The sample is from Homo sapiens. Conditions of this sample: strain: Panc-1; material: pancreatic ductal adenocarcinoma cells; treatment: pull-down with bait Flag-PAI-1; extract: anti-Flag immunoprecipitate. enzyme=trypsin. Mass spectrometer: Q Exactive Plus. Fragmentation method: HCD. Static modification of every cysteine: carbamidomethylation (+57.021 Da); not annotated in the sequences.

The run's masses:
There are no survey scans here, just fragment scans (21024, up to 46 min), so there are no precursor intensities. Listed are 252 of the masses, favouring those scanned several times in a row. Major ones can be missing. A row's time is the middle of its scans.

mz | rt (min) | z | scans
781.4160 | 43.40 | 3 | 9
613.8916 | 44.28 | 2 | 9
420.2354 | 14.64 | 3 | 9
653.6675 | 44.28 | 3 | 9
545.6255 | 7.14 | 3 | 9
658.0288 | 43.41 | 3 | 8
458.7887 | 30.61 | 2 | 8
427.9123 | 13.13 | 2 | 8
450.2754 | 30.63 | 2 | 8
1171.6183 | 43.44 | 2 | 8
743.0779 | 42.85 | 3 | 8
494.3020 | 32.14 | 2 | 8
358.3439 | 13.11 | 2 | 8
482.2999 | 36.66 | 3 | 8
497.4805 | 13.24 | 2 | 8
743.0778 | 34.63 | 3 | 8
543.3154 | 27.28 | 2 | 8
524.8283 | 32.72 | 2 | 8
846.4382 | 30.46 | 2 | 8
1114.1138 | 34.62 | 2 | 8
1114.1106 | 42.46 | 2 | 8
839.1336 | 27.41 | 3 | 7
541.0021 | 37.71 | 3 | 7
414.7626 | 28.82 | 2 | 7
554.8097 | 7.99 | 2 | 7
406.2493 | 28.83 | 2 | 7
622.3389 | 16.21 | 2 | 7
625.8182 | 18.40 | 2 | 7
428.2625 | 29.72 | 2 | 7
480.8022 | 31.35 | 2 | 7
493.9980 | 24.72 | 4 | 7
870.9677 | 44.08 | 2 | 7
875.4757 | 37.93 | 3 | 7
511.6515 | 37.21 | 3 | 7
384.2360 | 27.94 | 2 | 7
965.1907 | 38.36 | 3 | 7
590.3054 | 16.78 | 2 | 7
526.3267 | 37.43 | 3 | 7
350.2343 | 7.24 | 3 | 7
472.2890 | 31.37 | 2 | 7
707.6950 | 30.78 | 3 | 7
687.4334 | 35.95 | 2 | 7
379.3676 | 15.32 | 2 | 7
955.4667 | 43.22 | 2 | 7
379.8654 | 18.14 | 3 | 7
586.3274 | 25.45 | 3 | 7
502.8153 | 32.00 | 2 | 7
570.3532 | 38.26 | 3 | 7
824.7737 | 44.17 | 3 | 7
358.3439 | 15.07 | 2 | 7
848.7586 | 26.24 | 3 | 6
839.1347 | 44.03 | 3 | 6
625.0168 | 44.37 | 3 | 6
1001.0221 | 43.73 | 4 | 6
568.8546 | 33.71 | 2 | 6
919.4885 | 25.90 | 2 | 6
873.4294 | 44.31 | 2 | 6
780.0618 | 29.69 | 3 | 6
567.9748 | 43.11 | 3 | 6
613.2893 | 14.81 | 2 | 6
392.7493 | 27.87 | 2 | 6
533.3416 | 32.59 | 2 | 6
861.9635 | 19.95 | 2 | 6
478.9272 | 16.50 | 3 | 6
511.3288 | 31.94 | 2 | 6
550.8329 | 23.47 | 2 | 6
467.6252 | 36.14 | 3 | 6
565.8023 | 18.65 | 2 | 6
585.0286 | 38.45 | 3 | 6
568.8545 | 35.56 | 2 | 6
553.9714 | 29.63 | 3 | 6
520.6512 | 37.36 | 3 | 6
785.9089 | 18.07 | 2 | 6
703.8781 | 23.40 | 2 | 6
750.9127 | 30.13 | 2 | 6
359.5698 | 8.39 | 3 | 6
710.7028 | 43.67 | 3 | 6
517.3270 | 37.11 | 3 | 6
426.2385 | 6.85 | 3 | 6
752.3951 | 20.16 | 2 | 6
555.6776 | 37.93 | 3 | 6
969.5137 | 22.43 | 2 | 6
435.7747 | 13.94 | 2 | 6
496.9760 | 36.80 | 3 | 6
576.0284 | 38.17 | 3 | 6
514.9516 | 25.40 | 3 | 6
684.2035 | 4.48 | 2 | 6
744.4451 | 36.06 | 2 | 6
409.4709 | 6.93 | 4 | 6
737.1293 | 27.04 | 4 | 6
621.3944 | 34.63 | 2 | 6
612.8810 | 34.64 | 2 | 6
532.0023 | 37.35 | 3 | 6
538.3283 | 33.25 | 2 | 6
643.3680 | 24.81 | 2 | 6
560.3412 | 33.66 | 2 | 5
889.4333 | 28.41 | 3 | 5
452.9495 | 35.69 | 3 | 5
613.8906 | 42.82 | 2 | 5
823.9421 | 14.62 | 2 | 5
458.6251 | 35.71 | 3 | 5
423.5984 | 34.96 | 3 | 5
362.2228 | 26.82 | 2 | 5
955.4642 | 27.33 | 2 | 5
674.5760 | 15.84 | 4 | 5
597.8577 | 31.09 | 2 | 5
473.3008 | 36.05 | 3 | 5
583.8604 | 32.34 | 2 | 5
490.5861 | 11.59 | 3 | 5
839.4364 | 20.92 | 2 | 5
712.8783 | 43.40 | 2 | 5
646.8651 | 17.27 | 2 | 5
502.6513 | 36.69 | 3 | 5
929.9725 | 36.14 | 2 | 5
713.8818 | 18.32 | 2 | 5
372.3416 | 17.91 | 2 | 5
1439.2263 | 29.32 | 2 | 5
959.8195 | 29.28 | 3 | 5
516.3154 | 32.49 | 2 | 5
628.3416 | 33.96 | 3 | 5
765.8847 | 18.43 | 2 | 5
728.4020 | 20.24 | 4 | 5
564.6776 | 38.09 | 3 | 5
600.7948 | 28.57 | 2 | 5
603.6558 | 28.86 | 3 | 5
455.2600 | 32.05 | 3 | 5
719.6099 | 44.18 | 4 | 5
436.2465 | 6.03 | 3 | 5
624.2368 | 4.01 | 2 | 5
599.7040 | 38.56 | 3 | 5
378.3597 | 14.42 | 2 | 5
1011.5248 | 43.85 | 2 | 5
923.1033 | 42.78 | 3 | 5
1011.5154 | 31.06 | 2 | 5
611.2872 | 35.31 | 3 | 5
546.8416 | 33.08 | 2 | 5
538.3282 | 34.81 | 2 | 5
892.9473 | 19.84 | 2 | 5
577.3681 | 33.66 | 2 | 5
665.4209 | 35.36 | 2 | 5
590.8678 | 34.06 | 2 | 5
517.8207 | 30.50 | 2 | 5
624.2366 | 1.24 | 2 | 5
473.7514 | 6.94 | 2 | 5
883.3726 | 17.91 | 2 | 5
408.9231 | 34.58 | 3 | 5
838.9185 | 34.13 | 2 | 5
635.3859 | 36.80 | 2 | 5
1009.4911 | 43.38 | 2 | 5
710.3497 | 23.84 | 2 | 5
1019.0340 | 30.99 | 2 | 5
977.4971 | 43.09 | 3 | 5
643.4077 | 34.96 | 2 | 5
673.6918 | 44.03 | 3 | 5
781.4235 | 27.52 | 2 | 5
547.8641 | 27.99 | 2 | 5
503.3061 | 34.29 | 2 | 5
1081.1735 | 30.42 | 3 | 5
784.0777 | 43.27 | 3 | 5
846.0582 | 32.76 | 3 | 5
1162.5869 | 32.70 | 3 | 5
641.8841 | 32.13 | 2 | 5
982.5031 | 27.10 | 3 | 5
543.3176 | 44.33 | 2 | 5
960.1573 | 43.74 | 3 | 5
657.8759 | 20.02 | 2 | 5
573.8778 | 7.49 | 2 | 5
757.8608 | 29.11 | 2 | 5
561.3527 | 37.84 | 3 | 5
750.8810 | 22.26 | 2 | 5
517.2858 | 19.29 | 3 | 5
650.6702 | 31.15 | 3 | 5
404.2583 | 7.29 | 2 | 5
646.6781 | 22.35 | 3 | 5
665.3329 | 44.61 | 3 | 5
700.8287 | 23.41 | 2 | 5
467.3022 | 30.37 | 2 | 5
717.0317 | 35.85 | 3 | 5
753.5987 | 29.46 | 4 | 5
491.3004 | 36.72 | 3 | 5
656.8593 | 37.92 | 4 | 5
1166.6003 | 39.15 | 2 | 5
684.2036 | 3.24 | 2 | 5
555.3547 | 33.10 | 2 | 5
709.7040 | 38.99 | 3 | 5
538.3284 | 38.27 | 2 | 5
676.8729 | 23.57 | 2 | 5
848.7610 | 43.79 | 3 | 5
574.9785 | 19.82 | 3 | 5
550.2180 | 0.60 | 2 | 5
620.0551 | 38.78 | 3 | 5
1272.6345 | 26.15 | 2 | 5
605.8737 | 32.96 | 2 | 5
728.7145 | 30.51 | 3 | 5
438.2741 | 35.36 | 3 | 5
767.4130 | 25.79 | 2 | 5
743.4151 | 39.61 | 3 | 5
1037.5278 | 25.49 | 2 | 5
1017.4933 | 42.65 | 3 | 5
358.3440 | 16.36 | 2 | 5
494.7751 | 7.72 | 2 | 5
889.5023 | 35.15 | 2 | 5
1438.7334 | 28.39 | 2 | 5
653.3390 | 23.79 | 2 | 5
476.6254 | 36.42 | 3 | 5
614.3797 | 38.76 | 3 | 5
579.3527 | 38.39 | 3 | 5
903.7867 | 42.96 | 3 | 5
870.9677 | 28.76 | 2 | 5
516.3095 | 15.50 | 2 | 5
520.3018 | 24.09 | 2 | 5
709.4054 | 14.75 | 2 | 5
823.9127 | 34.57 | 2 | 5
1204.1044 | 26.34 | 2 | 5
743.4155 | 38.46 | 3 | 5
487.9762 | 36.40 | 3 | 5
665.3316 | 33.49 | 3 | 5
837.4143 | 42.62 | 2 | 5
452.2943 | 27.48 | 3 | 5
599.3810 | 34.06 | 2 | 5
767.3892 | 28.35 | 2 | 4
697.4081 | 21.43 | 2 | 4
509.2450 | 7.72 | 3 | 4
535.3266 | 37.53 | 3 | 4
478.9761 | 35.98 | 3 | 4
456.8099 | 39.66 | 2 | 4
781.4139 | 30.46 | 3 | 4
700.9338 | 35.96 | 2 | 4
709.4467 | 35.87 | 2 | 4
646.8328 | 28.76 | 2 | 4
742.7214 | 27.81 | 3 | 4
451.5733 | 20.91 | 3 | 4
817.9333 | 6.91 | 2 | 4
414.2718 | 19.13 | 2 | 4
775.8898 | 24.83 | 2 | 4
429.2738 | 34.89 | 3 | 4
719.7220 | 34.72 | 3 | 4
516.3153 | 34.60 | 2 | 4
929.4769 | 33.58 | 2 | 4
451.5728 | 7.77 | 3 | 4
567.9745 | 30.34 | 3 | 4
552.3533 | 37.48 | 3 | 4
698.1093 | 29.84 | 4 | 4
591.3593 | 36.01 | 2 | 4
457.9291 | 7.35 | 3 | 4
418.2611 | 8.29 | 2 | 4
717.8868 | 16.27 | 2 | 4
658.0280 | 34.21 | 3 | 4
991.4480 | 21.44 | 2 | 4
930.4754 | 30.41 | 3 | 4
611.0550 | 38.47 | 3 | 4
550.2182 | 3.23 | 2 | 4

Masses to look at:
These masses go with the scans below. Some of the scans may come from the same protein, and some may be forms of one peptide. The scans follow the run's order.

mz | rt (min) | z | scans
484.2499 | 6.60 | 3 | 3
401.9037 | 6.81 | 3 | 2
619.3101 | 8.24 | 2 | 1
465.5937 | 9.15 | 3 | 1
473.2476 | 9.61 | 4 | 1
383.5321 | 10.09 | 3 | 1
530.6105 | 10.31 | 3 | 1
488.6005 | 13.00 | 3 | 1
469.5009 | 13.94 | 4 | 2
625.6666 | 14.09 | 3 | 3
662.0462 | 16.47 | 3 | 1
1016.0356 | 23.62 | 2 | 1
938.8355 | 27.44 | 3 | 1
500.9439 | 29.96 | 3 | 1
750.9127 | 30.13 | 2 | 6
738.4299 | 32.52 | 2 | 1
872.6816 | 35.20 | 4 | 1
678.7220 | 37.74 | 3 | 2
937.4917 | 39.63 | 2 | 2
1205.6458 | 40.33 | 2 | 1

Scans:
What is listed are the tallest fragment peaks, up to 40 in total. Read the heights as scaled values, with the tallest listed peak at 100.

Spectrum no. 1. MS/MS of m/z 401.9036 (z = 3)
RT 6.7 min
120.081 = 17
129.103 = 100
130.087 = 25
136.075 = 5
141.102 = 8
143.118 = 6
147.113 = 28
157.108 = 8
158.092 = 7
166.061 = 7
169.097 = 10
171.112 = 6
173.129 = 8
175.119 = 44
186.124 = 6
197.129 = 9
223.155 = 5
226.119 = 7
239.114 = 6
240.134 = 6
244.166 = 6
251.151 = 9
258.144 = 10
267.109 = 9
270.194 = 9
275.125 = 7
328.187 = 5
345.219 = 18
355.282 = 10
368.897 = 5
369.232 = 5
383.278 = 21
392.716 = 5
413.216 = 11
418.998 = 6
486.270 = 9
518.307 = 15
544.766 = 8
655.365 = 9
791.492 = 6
Assignment: RIILGTHHEK (0.90)
Peak annotations: 129.103 is y_1-H2O | 130.087 is y_1-NH3 | 147.113 is y_1 | 258.144 is y_2-H2O | 270.194 is b_2 | 355.282 is a_3 | 383.278 is b_3 | 413.216 is y_3 | 791.492 is b_7

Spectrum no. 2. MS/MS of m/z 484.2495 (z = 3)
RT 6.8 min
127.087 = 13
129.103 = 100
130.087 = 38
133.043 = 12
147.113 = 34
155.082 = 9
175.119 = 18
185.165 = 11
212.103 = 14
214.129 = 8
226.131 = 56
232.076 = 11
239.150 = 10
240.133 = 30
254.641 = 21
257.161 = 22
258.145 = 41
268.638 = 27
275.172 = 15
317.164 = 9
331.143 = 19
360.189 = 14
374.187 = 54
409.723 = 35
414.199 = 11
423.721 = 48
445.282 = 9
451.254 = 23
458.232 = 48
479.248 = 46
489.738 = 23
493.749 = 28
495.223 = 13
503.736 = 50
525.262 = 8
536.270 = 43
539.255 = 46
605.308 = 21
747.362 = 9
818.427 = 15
Assignment: GRQHGPNVCAVQK (0.99)
Peak annotations: 127.087 is internal GP-CO | 129.103 is y_1-H2O | 130.087 is y_1-NH3 | 133.043 is imm. C(cam) | 147.113 is y_1 | 155.082 is internal GP | 212.103 is internal PN | 214.129 is b_2 | 232.076 is internal CA | 257.161 is y_2-H2O | 258.145 is y_2-NH3 | 268.638 is b_5^2+ | 275.172 is y_2 | 317.164 is b_6^2+ | 331.143 is internal VCA | 374.187 is b_7^2+ | 423.721 is b_8^2+ | 445.282 is y_4 | 451.254 is a_4 | 479.248 is b_4 | 495.223 is b_9-NH3^2+ | 503.736 is b_9^2+ | 536.270 is b_5 | 539.255 is b_10^2+ | 605.308 is y_5 | 747.362 is b_7 | 818.427 is y_7

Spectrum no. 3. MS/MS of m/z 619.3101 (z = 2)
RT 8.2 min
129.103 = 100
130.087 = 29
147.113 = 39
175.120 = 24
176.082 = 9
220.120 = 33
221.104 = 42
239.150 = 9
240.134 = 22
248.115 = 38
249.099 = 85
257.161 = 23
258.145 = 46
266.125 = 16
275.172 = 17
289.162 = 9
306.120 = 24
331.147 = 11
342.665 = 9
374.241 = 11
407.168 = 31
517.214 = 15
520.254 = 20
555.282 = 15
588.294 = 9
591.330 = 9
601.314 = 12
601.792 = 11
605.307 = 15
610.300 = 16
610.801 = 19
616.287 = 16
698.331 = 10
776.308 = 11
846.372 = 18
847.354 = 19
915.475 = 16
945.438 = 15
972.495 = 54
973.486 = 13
Relative to scan 2, the neutral mass is about 213.12 Da lighter. The peaks in common include that scan's y_1, y_2 and y_5. Shifted by that mass: scan 2's b_4 to 266.125 (b_2 here).
Assignment: QHGPNVCAVQK (0.99)
Peak annotations: 129.103 is y_1-H2O | 130.087 is y_1-NH3 | 147.113 is y_1 | 248.115 is b_2-H2O | 249.099 is b_2-NH3 | 257.161 is y_2-H2O | 258.145 is y_2-NH3 | 266.125 is b_2 | 275.172 is y_2 | 306.120 is b_3-NH3 | 331.147 is internal VCA | 374.241 is y_3 | 517.214 is b_5-NH3 | 555.282 is y_10^2+ | 605.307 is y_5 | 610.300 is prec-H2O^2+ | 610.801 is prec-NH3^2+ | 616.287 is b_6-NH3 | 846.372 is b_8-H2O | 847.354 is b_8-NH3 | 915.475 is y_8 | 945.438 is b_9-H2O | 972.495 is y_9

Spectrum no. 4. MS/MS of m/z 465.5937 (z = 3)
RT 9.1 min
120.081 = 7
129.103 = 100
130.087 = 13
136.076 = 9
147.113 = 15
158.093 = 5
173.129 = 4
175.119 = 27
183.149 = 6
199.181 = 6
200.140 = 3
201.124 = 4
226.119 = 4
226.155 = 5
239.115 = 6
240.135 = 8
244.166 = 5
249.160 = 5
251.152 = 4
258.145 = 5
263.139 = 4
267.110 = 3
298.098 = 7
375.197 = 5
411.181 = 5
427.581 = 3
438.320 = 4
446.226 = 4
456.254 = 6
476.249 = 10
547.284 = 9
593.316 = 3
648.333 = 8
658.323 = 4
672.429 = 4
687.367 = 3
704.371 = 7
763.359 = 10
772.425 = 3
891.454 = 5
Assignment: KVYLKDTATAER (0.99)
Peak annotations: 136.076 is imm. Y | 158.093 is y_1-NH3 | 175.119 is y_1 | 375.197 is y_3 | 476.249 is y_4 | 547.284 is y_5 | 648.333 is y_6 | 763.359 is y_7 | 891.454 is y_8

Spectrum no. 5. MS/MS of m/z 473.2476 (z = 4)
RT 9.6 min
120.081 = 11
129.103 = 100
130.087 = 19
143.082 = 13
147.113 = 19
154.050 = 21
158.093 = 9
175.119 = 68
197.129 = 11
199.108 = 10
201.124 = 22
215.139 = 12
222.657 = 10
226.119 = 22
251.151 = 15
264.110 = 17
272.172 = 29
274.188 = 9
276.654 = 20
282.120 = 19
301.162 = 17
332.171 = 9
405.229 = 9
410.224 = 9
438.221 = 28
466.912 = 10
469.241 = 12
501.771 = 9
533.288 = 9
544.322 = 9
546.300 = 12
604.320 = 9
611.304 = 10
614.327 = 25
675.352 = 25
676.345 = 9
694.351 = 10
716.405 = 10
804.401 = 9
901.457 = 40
Assignment: GSRHPQPQGLEVTGDRR (0.90)
Peak annotations: 158.093 is y_1-NH3 | 175.119 is y_1 | 301.162 is b_3 | 332.171 is b_6^2+ | 410.224 is a_4 | 438.221 is b_4 | 501.771 is y_9^2+ | 604.320 is y_5 | 614.327 is y_11^2+

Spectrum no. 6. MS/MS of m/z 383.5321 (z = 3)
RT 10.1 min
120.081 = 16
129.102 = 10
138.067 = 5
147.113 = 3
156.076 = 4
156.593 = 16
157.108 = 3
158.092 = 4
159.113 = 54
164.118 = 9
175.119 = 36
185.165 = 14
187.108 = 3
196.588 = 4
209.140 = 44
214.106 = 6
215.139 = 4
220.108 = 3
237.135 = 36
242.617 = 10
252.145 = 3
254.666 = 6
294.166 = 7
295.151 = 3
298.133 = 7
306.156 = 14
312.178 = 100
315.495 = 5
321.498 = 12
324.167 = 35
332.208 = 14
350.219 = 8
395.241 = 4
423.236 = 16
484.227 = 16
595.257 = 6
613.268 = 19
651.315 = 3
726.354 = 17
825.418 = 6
Assignment: unassigned

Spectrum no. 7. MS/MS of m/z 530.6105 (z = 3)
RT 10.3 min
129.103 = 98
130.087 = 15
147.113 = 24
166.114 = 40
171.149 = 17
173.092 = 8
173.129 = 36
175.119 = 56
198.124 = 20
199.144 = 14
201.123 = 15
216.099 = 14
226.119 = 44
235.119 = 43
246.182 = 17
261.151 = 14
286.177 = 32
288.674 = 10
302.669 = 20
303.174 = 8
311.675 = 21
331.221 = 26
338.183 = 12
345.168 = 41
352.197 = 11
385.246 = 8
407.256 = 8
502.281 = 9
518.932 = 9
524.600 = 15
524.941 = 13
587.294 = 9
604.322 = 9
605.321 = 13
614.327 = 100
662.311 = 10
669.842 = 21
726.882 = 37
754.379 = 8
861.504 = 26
Relative to scan 5, this peptide measures about 300.15 Da lighter. Recurring here: scan 5's y_1, y_5 and y_11^2+.
Assignment: HPQPQGLEVTGDRR (0.99)
Peak annotations: 166.114 is y_2^2+ | 173.129 is internal VT-CO | 175.119 is y_1 | 198.124 is internal PQ-CO | 201.123 is internal VT | 226.119 is internal PQ | 235.119 is b_2 | 331.221 is y_2 | 345.168 is b_3-H2O | 352.197 is y_6^2+ | 587.294 is y_5-NH3 | 604.322 is y_5 | 605.321 is y_11-H2O^2+ | 614.327 is y_11^2+ | 669.842 is y_12-NH3^2+ | 726.882 is y_13^2+

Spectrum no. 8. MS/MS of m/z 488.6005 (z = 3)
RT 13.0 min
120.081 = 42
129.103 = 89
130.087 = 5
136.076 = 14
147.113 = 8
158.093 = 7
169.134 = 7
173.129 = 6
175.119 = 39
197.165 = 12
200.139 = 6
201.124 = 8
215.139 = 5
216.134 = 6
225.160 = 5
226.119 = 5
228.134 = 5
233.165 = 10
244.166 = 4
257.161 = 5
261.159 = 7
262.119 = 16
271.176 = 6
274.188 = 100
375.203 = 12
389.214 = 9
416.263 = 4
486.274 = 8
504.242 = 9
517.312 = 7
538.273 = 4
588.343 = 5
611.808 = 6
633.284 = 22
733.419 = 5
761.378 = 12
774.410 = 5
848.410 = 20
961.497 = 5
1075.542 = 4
Assignment: KLFNLSKEDDVR (0.99)
Peak annotations: 120.081 is imm. F | 158.093 is y_1-NH3 | 173.129 is internal LS-CO | 175.119 is y_1 | 200.139 is internal NL-CO | 201.124 is internal LS | 216.134 is internal SK | 225.160 is b_2-NH3 | 228.134 is internal NL | 233.165 is internal LF-CO | 257.161 is y_2-NH3 | 261.159 is internal LF | 262.119 is internal FN | 274.188 is y_2 | 375.203 is internal LFN | 389.214 is y_3 | 486.274 is b_4-NH3 | 504.242 is y_4 | 538.273 is y_9^2+ | 611.808 is y_10^2+ | 633.284 is y_5 | 761.378 is y_6 | 848.410 is y_7 | 961.497 is y_8 | 1075.542 is y_9

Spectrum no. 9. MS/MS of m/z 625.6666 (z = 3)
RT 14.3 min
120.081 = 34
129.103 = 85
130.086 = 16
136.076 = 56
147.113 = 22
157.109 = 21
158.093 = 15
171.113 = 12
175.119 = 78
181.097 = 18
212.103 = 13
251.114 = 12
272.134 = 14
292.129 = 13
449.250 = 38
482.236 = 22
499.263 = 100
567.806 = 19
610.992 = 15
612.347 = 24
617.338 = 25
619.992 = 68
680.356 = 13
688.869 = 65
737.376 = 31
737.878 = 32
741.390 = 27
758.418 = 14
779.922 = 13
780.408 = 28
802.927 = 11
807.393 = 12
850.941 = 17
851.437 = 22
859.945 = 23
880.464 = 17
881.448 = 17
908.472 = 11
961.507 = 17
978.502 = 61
Assignment: RNLDIERPTYTNLNR (0.99)
Peak annotations: 136.076 is imm. Y | 157.109 is y_1-H2O | 158.093 is y_1-NH3 | 175.119 is y_1 | 272.134 is y_2-NH3 | 449.250 is b_7^2+ | 482.236 is b_4-NH3 | 499.263 is b_4 | 567.806 is y_9^2+ | 612.347 is b_5 | 617.338 is y_5 | 619.992 is prec-NH3^3+ | 680.356 is b_11^2+ | 688.869 is y_11^2+ | 737.376 is b_12^2+ | 737.878 is b_12^2+ 13C | 741.390 is b_6 | 780.408 is y_6 | 802.927 is y_13^2+ | 850.941 is b_14^2+ | 851.437 is y_14-NH3^2+ | 859.945 is y_14^2+ | 880.464 is b_7-NH3 | 881.448 is y_7 | 978.502 is y_8

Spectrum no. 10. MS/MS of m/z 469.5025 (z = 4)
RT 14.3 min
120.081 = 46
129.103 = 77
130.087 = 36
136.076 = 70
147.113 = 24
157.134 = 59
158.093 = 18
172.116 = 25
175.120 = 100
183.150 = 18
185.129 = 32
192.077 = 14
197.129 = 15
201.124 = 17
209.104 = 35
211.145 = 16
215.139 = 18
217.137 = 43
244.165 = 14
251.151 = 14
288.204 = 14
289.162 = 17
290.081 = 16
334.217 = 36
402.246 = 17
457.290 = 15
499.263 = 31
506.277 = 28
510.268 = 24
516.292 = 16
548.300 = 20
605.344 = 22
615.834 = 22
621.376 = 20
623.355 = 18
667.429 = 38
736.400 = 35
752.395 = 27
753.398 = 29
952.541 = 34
Assignment: RNLDIERPTYTNLNR (0.90)
Peak annotations: 136.076 is imm. Y | 158.093 is y_1-NH3 | 175.120 is y_1 | 289.162 is y_2 | 402.246 is y_3 | 499.263 is b_4 | 516.292 is y_4 | 548.300 is b_9^2+

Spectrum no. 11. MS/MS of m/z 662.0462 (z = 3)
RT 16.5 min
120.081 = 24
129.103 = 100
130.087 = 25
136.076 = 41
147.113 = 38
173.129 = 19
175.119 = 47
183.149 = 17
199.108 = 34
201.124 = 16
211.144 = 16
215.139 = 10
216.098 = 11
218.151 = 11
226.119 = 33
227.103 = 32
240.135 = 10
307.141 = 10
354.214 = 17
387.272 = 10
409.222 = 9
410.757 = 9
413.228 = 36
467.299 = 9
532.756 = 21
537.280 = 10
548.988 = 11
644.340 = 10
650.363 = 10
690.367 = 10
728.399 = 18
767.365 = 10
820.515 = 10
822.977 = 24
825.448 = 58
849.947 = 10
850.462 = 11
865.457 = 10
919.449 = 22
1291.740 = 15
Assignment: IPEPQKPQLKPPEDIVR (0.90)
Peak annotations: 175.119 is y_1 | 183.149 is a_2 | 211.144 is b_2 | 354.214 is internal PQK | 387.272 is y_3 | 413.228 is y_7^2+ | 467.299 is internal KPQL | 548.988 is y_14^3+ | 728.399 is y_6 | 822.977 is y_14^2+ | 825.448 is y_7 | 1291.740 is y_11

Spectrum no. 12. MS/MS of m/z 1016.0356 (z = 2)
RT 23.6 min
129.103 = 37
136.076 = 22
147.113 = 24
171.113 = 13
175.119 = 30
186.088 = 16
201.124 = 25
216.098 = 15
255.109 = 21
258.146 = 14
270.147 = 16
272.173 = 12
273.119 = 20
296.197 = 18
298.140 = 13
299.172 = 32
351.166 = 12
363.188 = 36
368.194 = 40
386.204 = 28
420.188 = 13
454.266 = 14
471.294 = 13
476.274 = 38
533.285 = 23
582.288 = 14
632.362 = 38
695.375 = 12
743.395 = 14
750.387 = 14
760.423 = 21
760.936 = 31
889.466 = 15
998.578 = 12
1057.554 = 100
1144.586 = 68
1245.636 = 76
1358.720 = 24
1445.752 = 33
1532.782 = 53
Assignment: IGQSLSSLTSPAEQGVLSEK (0.99)
Peak annotations: 129.103 is y_1-H2O | 147.113 is y_1 | 171.113 is b_2 | 186.088 is internal GQ | 201.124 is internal SL | 216.098 is internal QS | 255.109 is internal GQS-H2O | 258.146 is y_2-H2O | 273.119 is internal GQS | 298.140 is internal PAE | 299.172 is b_3 | 363.188 is y_3 | 368.194 is b_4-H2O | 386.204 is b_4 | 476.274 is y_4 | 582.288 is internal PAEQGV | 632.362 is y_6 | 743.395 is y_7-NH3 | 760.423 is y_7 | 889.466 is y_8 | 1057.554 is y_10 | 1144.586 is y_11 | 1245.636 is y_12 | 1358.720 is y_13 | 1445.752 is y_14 | 1532.782 is y_15

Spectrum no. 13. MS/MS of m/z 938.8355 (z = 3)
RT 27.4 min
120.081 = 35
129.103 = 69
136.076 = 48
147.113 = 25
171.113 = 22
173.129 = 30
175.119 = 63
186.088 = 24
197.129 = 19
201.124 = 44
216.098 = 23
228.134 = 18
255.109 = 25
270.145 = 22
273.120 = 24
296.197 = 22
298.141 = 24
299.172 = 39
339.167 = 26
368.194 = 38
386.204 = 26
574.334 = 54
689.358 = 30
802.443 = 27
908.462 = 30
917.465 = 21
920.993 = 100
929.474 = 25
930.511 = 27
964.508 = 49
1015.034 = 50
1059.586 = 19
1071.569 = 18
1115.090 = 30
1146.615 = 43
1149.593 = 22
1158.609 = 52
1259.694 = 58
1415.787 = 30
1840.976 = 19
Relative to scan 12, this peptide measures about 783.43 Da heavier. Recurring here: that scan's b_2, b_3 and b_4. Moved by the same mass: scan 12's y_3 to 1146.615 (y_10 here), y_4 to 1259.694 (y_11 here), y_6 to 1415.787 (y_13 here), y_10 to 1840.976 (y_17 here).
Assignment: IGQSLSSLTSPAEQGVLSEKIDSLQAR (0.99)
Peak annotations: 171.113 is b_2 | 173.129 is internal SL-CO | 175.119 is y_1 | 186.088 is internal GQ | 201.124 is internal SL | 216.098 is internal QS | 255.109 is internal GQS-H2O | 273.120 is internal GQS | 298.141 is internal PAE | 299.172 is b_3 | 368.194 is b_4-H2O | 386.204 is b_4 | 574.334 is y_5 | 689.358 is y_6 | 802.443 is y_7 | 920.993 is y_17^2+ | 964.508 is y_18^2+ | 1015.034 is y_19^2+ | 1059.586 is y_9 | 1071.569 is b_11 | 1115.090 is y_21^2+ | 1146.615 is y_10 | 1149.593 is y_22-H2O^2+ | 1158.609 is y_22^2+ | 1259.694 is y_11 | 1415.787 is y_13 | 1840.976 is y_17

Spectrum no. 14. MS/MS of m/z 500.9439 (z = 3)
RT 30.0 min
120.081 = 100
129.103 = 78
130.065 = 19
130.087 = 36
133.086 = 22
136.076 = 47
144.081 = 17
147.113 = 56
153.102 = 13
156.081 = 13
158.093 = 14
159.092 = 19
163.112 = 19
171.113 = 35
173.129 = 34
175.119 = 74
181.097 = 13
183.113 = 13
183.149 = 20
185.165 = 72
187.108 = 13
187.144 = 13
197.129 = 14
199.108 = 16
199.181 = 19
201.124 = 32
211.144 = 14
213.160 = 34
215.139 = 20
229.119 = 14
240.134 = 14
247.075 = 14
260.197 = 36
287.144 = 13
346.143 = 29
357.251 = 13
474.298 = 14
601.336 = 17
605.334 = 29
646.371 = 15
Assignment: VLTPPMGTVMDVLK (0.90)
Peak annotations: 129.103 is y_1-H2O | 130.087 is y_1-NH3 | 147.113 is y_1 | 185.165 is a_2 | 213.160 is b_2 | 260.197 is y_2 | 346.143 is internal VMD | 474.298 is y_4 | 605.334 is y_5

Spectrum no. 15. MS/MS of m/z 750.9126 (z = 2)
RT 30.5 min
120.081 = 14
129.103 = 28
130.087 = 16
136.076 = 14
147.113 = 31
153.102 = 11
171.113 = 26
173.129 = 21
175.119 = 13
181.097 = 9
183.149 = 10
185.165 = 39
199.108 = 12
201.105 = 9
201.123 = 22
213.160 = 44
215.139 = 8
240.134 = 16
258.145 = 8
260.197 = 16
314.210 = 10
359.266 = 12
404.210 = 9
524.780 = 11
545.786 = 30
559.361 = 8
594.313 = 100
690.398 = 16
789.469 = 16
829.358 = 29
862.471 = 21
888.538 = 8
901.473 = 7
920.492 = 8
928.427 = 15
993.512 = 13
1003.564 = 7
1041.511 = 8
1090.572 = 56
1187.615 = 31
The same neutral mass as scan 14, at another charge. Recurring here: scan 14's b_2, y_1 and y_2.
Assignment: VLTPPMGTVMDVLK (0.99)
Peak annotations: 129.103 is y_1-H2O | 130.087 is y_1-NH3 | 147.113 is y_1 | 171.113 is internal TP-CO | 173.129 is internal TV-CO | 181.097 is internal TP-H2O | 185.165 is a_2 | 199.108 is internal TP | 201.123 is internal TV | 213.160 is b_2 | 215.139 is internal LT | 240.134 is internal GTV-H2O | 258.145 is internal GTV | 260.197 is y_2 | 314.210 is b_3 | 359.266 is y_3 | 545.786 is y_10^2+ | 594.313 is y_11^2+ | 862.471 is y_8 | 993.512 is y_9 | 1090.572 is y_10 | 1187.615 is y_11

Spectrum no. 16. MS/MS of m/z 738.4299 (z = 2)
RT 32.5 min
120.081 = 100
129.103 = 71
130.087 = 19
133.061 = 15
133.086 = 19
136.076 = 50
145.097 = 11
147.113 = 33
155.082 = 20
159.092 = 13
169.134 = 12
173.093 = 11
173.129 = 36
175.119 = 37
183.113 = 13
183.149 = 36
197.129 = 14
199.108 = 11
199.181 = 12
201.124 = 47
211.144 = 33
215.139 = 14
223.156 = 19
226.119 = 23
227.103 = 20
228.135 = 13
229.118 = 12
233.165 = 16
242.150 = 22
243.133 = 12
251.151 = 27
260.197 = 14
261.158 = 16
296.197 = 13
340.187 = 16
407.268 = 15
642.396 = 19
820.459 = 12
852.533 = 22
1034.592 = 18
Assignment: LSLQTLNADIFLK (0.99)
Peak annotations: 120.081 is imm. F | 129.103 is y_1-H2O | 130.087 is y_1-NH3 | 147.113 is y_1 | 173.129 is a_2 | 183.113 is b_2-H2O | 201.124 is b_2 | 260.197 is y_2 | 296.197 is b_3-H2O | 407.268 is y_3 | 820.459 is y_7 | 1034.592 is y_9

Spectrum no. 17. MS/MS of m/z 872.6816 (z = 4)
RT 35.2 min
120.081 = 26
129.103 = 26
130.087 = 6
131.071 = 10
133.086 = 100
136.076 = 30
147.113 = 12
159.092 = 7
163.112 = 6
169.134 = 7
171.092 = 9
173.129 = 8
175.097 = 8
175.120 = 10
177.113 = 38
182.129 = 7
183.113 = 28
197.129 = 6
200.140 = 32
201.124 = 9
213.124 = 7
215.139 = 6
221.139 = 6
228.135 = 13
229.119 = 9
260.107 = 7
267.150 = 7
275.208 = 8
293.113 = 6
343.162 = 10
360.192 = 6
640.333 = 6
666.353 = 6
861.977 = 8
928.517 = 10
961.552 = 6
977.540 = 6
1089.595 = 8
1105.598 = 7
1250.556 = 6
Assignment: unassigned

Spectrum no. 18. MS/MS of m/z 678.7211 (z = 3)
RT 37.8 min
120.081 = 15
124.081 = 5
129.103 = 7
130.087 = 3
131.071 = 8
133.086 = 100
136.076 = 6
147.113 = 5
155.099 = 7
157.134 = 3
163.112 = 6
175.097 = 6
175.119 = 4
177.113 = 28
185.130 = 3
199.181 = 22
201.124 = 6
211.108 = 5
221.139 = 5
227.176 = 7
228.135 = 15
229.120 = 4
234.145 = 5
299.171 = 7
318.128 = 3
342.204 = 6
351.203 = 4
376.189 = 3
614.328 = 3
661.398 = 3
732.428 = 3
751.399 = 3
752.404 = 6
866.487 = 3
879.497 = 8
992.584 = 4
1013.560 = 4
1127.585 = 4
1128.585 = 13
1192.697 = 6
Assignment: VQALTTDISLIFAALKDSK (0.99)
Peak annotations: 120.081 is imm. F | 129.103 is y_1-H2O | 130.087 is y_1-NH3 | 147.113 is y_1 | 211.108 is b_2-NH3 | 228.135 is b_2 | 234.145 is y_2 | 299.171 is b_3 | 318.128 is internal TTD | 732.428 is y_7 | 879.497 is y_8 | 992.584 is y_9 | 1192.697 is y_11

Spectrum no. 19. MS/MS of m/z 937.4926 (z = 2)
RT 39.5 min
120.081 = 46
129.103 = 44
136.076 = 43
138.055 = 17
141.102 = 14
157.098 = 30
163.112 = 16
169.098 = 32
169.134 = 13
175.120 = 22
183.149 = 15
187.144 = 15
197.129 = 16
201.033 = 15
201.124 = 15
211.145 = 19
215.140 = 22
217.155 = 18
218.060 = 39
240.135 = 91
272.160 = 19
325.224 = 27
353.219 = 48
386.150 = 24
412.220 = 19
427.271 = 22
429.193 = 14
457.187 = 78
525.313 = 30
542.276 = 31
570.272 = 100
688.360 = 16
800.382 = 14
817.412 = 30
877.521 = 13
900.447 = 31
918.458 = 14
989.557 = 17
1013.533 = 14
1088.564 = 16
Assignment: GCPAALPLSNLYETLGVV (0.80) / something else (0.20)
Peak annotations: 136.076 is imm. Y | 217.155 is y_2 | 218.060 is b_2 | 240.135 is internal PAA | 272.160 is internal TLG | 353.219 is internal PAAL | 386.150 is b_4 | 412.220 is internal PLSN | 429.193 is a_5 | 457.187 is b_5 | 542.276 is a_6 | 570.272 is b_6

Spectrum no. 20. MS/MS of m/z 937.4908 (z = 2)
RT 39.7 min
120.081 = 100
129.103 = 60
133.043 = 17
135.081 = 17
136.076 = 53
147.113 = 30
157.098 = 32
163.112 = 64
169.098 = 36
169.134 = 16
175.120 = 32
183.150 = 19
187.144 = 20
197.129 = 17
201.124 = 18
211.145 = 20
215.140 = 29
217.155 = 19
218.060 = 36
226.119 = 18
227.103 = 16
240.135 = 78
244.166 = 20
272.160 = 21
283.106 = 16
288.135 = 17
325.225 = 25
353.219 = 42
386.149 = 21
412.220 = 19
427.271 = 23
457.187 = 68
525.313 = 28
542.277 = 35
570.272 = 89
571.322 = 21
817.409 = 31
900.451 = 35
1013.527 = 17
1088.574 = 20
Assignment: GCPAALPLSNLYETLGVV (0.80) / something else (0.20)
Peak annotations: 133.043 is imm. C(cam) | 136.076 is imm. Y | 217.155 is y_2 | 218.060 is b_2 | 240.135 is internal PAA | 272.160 is internal TLG | 353.219 is internal PAAL | 386.149 is b_4 | 412.220 is internal PLSN | 457.187 is b_5 | 542.277 is a_6 | 570.272 is b_6

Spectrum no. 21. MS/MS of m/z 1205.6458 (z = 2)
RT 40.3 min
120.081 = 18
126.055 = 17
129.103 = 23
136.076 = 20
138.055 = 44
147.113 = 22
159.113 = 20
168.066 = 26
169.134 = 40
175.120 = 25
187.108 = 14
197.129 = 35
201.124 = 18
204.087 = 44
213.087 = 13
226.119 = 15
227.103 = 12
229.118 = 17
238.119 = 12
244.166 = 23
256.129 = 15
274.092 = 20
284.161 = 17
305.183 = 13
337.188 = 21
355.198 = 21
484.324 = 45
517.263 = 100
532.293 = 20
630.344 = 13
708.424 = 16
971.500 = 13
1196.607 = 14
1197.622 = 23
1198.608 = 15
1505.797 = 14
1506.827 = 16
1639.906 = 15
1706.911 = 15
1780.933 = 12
Assignment: DILATNGVIHYIDELLIPDSAK (0.90)
Peak annotations: 129.103 is y_1-H2O | 136.076 is imm. Y | 147.113 is y_1 | 201.124 is a_2 | 229.118 is b_2 | 305.183 is y_3 | 517.263 is y_5 | 630.344 is y_6 | 1197.622 is b_11 | 1780.933 is b_16

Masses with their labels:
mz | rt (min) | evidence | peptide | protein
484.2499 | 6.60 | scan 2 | GRQHGPNVCAVQK | TGFBI
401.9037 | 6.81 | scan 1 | RIILGTHHEK | HIP1R
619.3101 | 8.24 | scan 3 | QHGPNVCAVQK | TGFBI
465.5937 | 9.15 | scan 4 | KVYLKDTATAER | VPS13C
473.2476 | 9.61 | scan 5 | GSRHPQPQGLEVTGDRR | THSD4
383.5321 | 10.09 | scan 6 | unknown | -
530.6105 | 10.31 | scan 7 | HPQPQGLEVTGDRR | THSD4
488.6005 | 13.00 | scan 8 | KLFNLSKEDDVR | RPS6
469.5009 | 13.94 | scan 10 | RNLDIERPTYTNLNR | TUBA1A (or a close relative)
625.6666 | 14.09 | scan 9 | RNLDIERPTYTNLNR | TUBA1A (or a close relative)
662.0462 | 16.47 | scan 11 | IPEPQKPQLKPPEDIVR | TJP1
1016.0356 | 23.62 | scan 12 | IGQSLSSLTSPAEQGVLSEK | MACF1 (or a close relative)
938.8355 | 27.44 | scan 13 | IGQSLSSLTSPAEQGVLSEKIDSLQAR | MACF1 (or a close relative)
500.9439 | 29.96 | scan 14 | VLTPPMGTVMDVLK | TGFBI
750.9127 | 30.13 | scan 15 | VLTPPMGTVMDVLK | TGFBI
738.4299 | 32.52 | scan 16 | LSLQTLNADIFLK | TMEM131
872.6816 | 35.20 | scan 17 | unknown | -
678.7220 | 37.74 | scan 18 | VQALTTDISLIFAALKDSK | LARP1
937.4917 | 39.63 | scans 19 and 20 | GCPAALPLSNLYETLGVV (uncertain) | TGFBI, if the peptide is right
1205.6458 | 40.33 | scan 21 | DILATNGVIHYIDELLIPDSAK | TGFBI

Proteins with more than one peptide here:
- Scans 2, 3, 14, 15 and 21: 4 peptides of Transforming growth factor-beta-induced protein ig-h3 (TGFBI, Q15582). These scans cover residues 41-53, 356-377 and 497-510 of its 683 residues. Scans 19 and 20 may belong here too.
- Scans 5 and 7: 2 peptides of Thrombospondin type-1 domain-containing protein 4 (THSD4, Q6ZMP0). These scans cover residues 139-155 of its 1018 residues.
- Scans 12 and 13: 2 peptides of Isoform 2 of Microtubule-actin cross-linking factor 1, isoforms 1/2/3/4/5 (MACF1, Q9UPN3-2). These scans cover residues 3449-3475 of its 5430 residues. Each could also come from a close relative.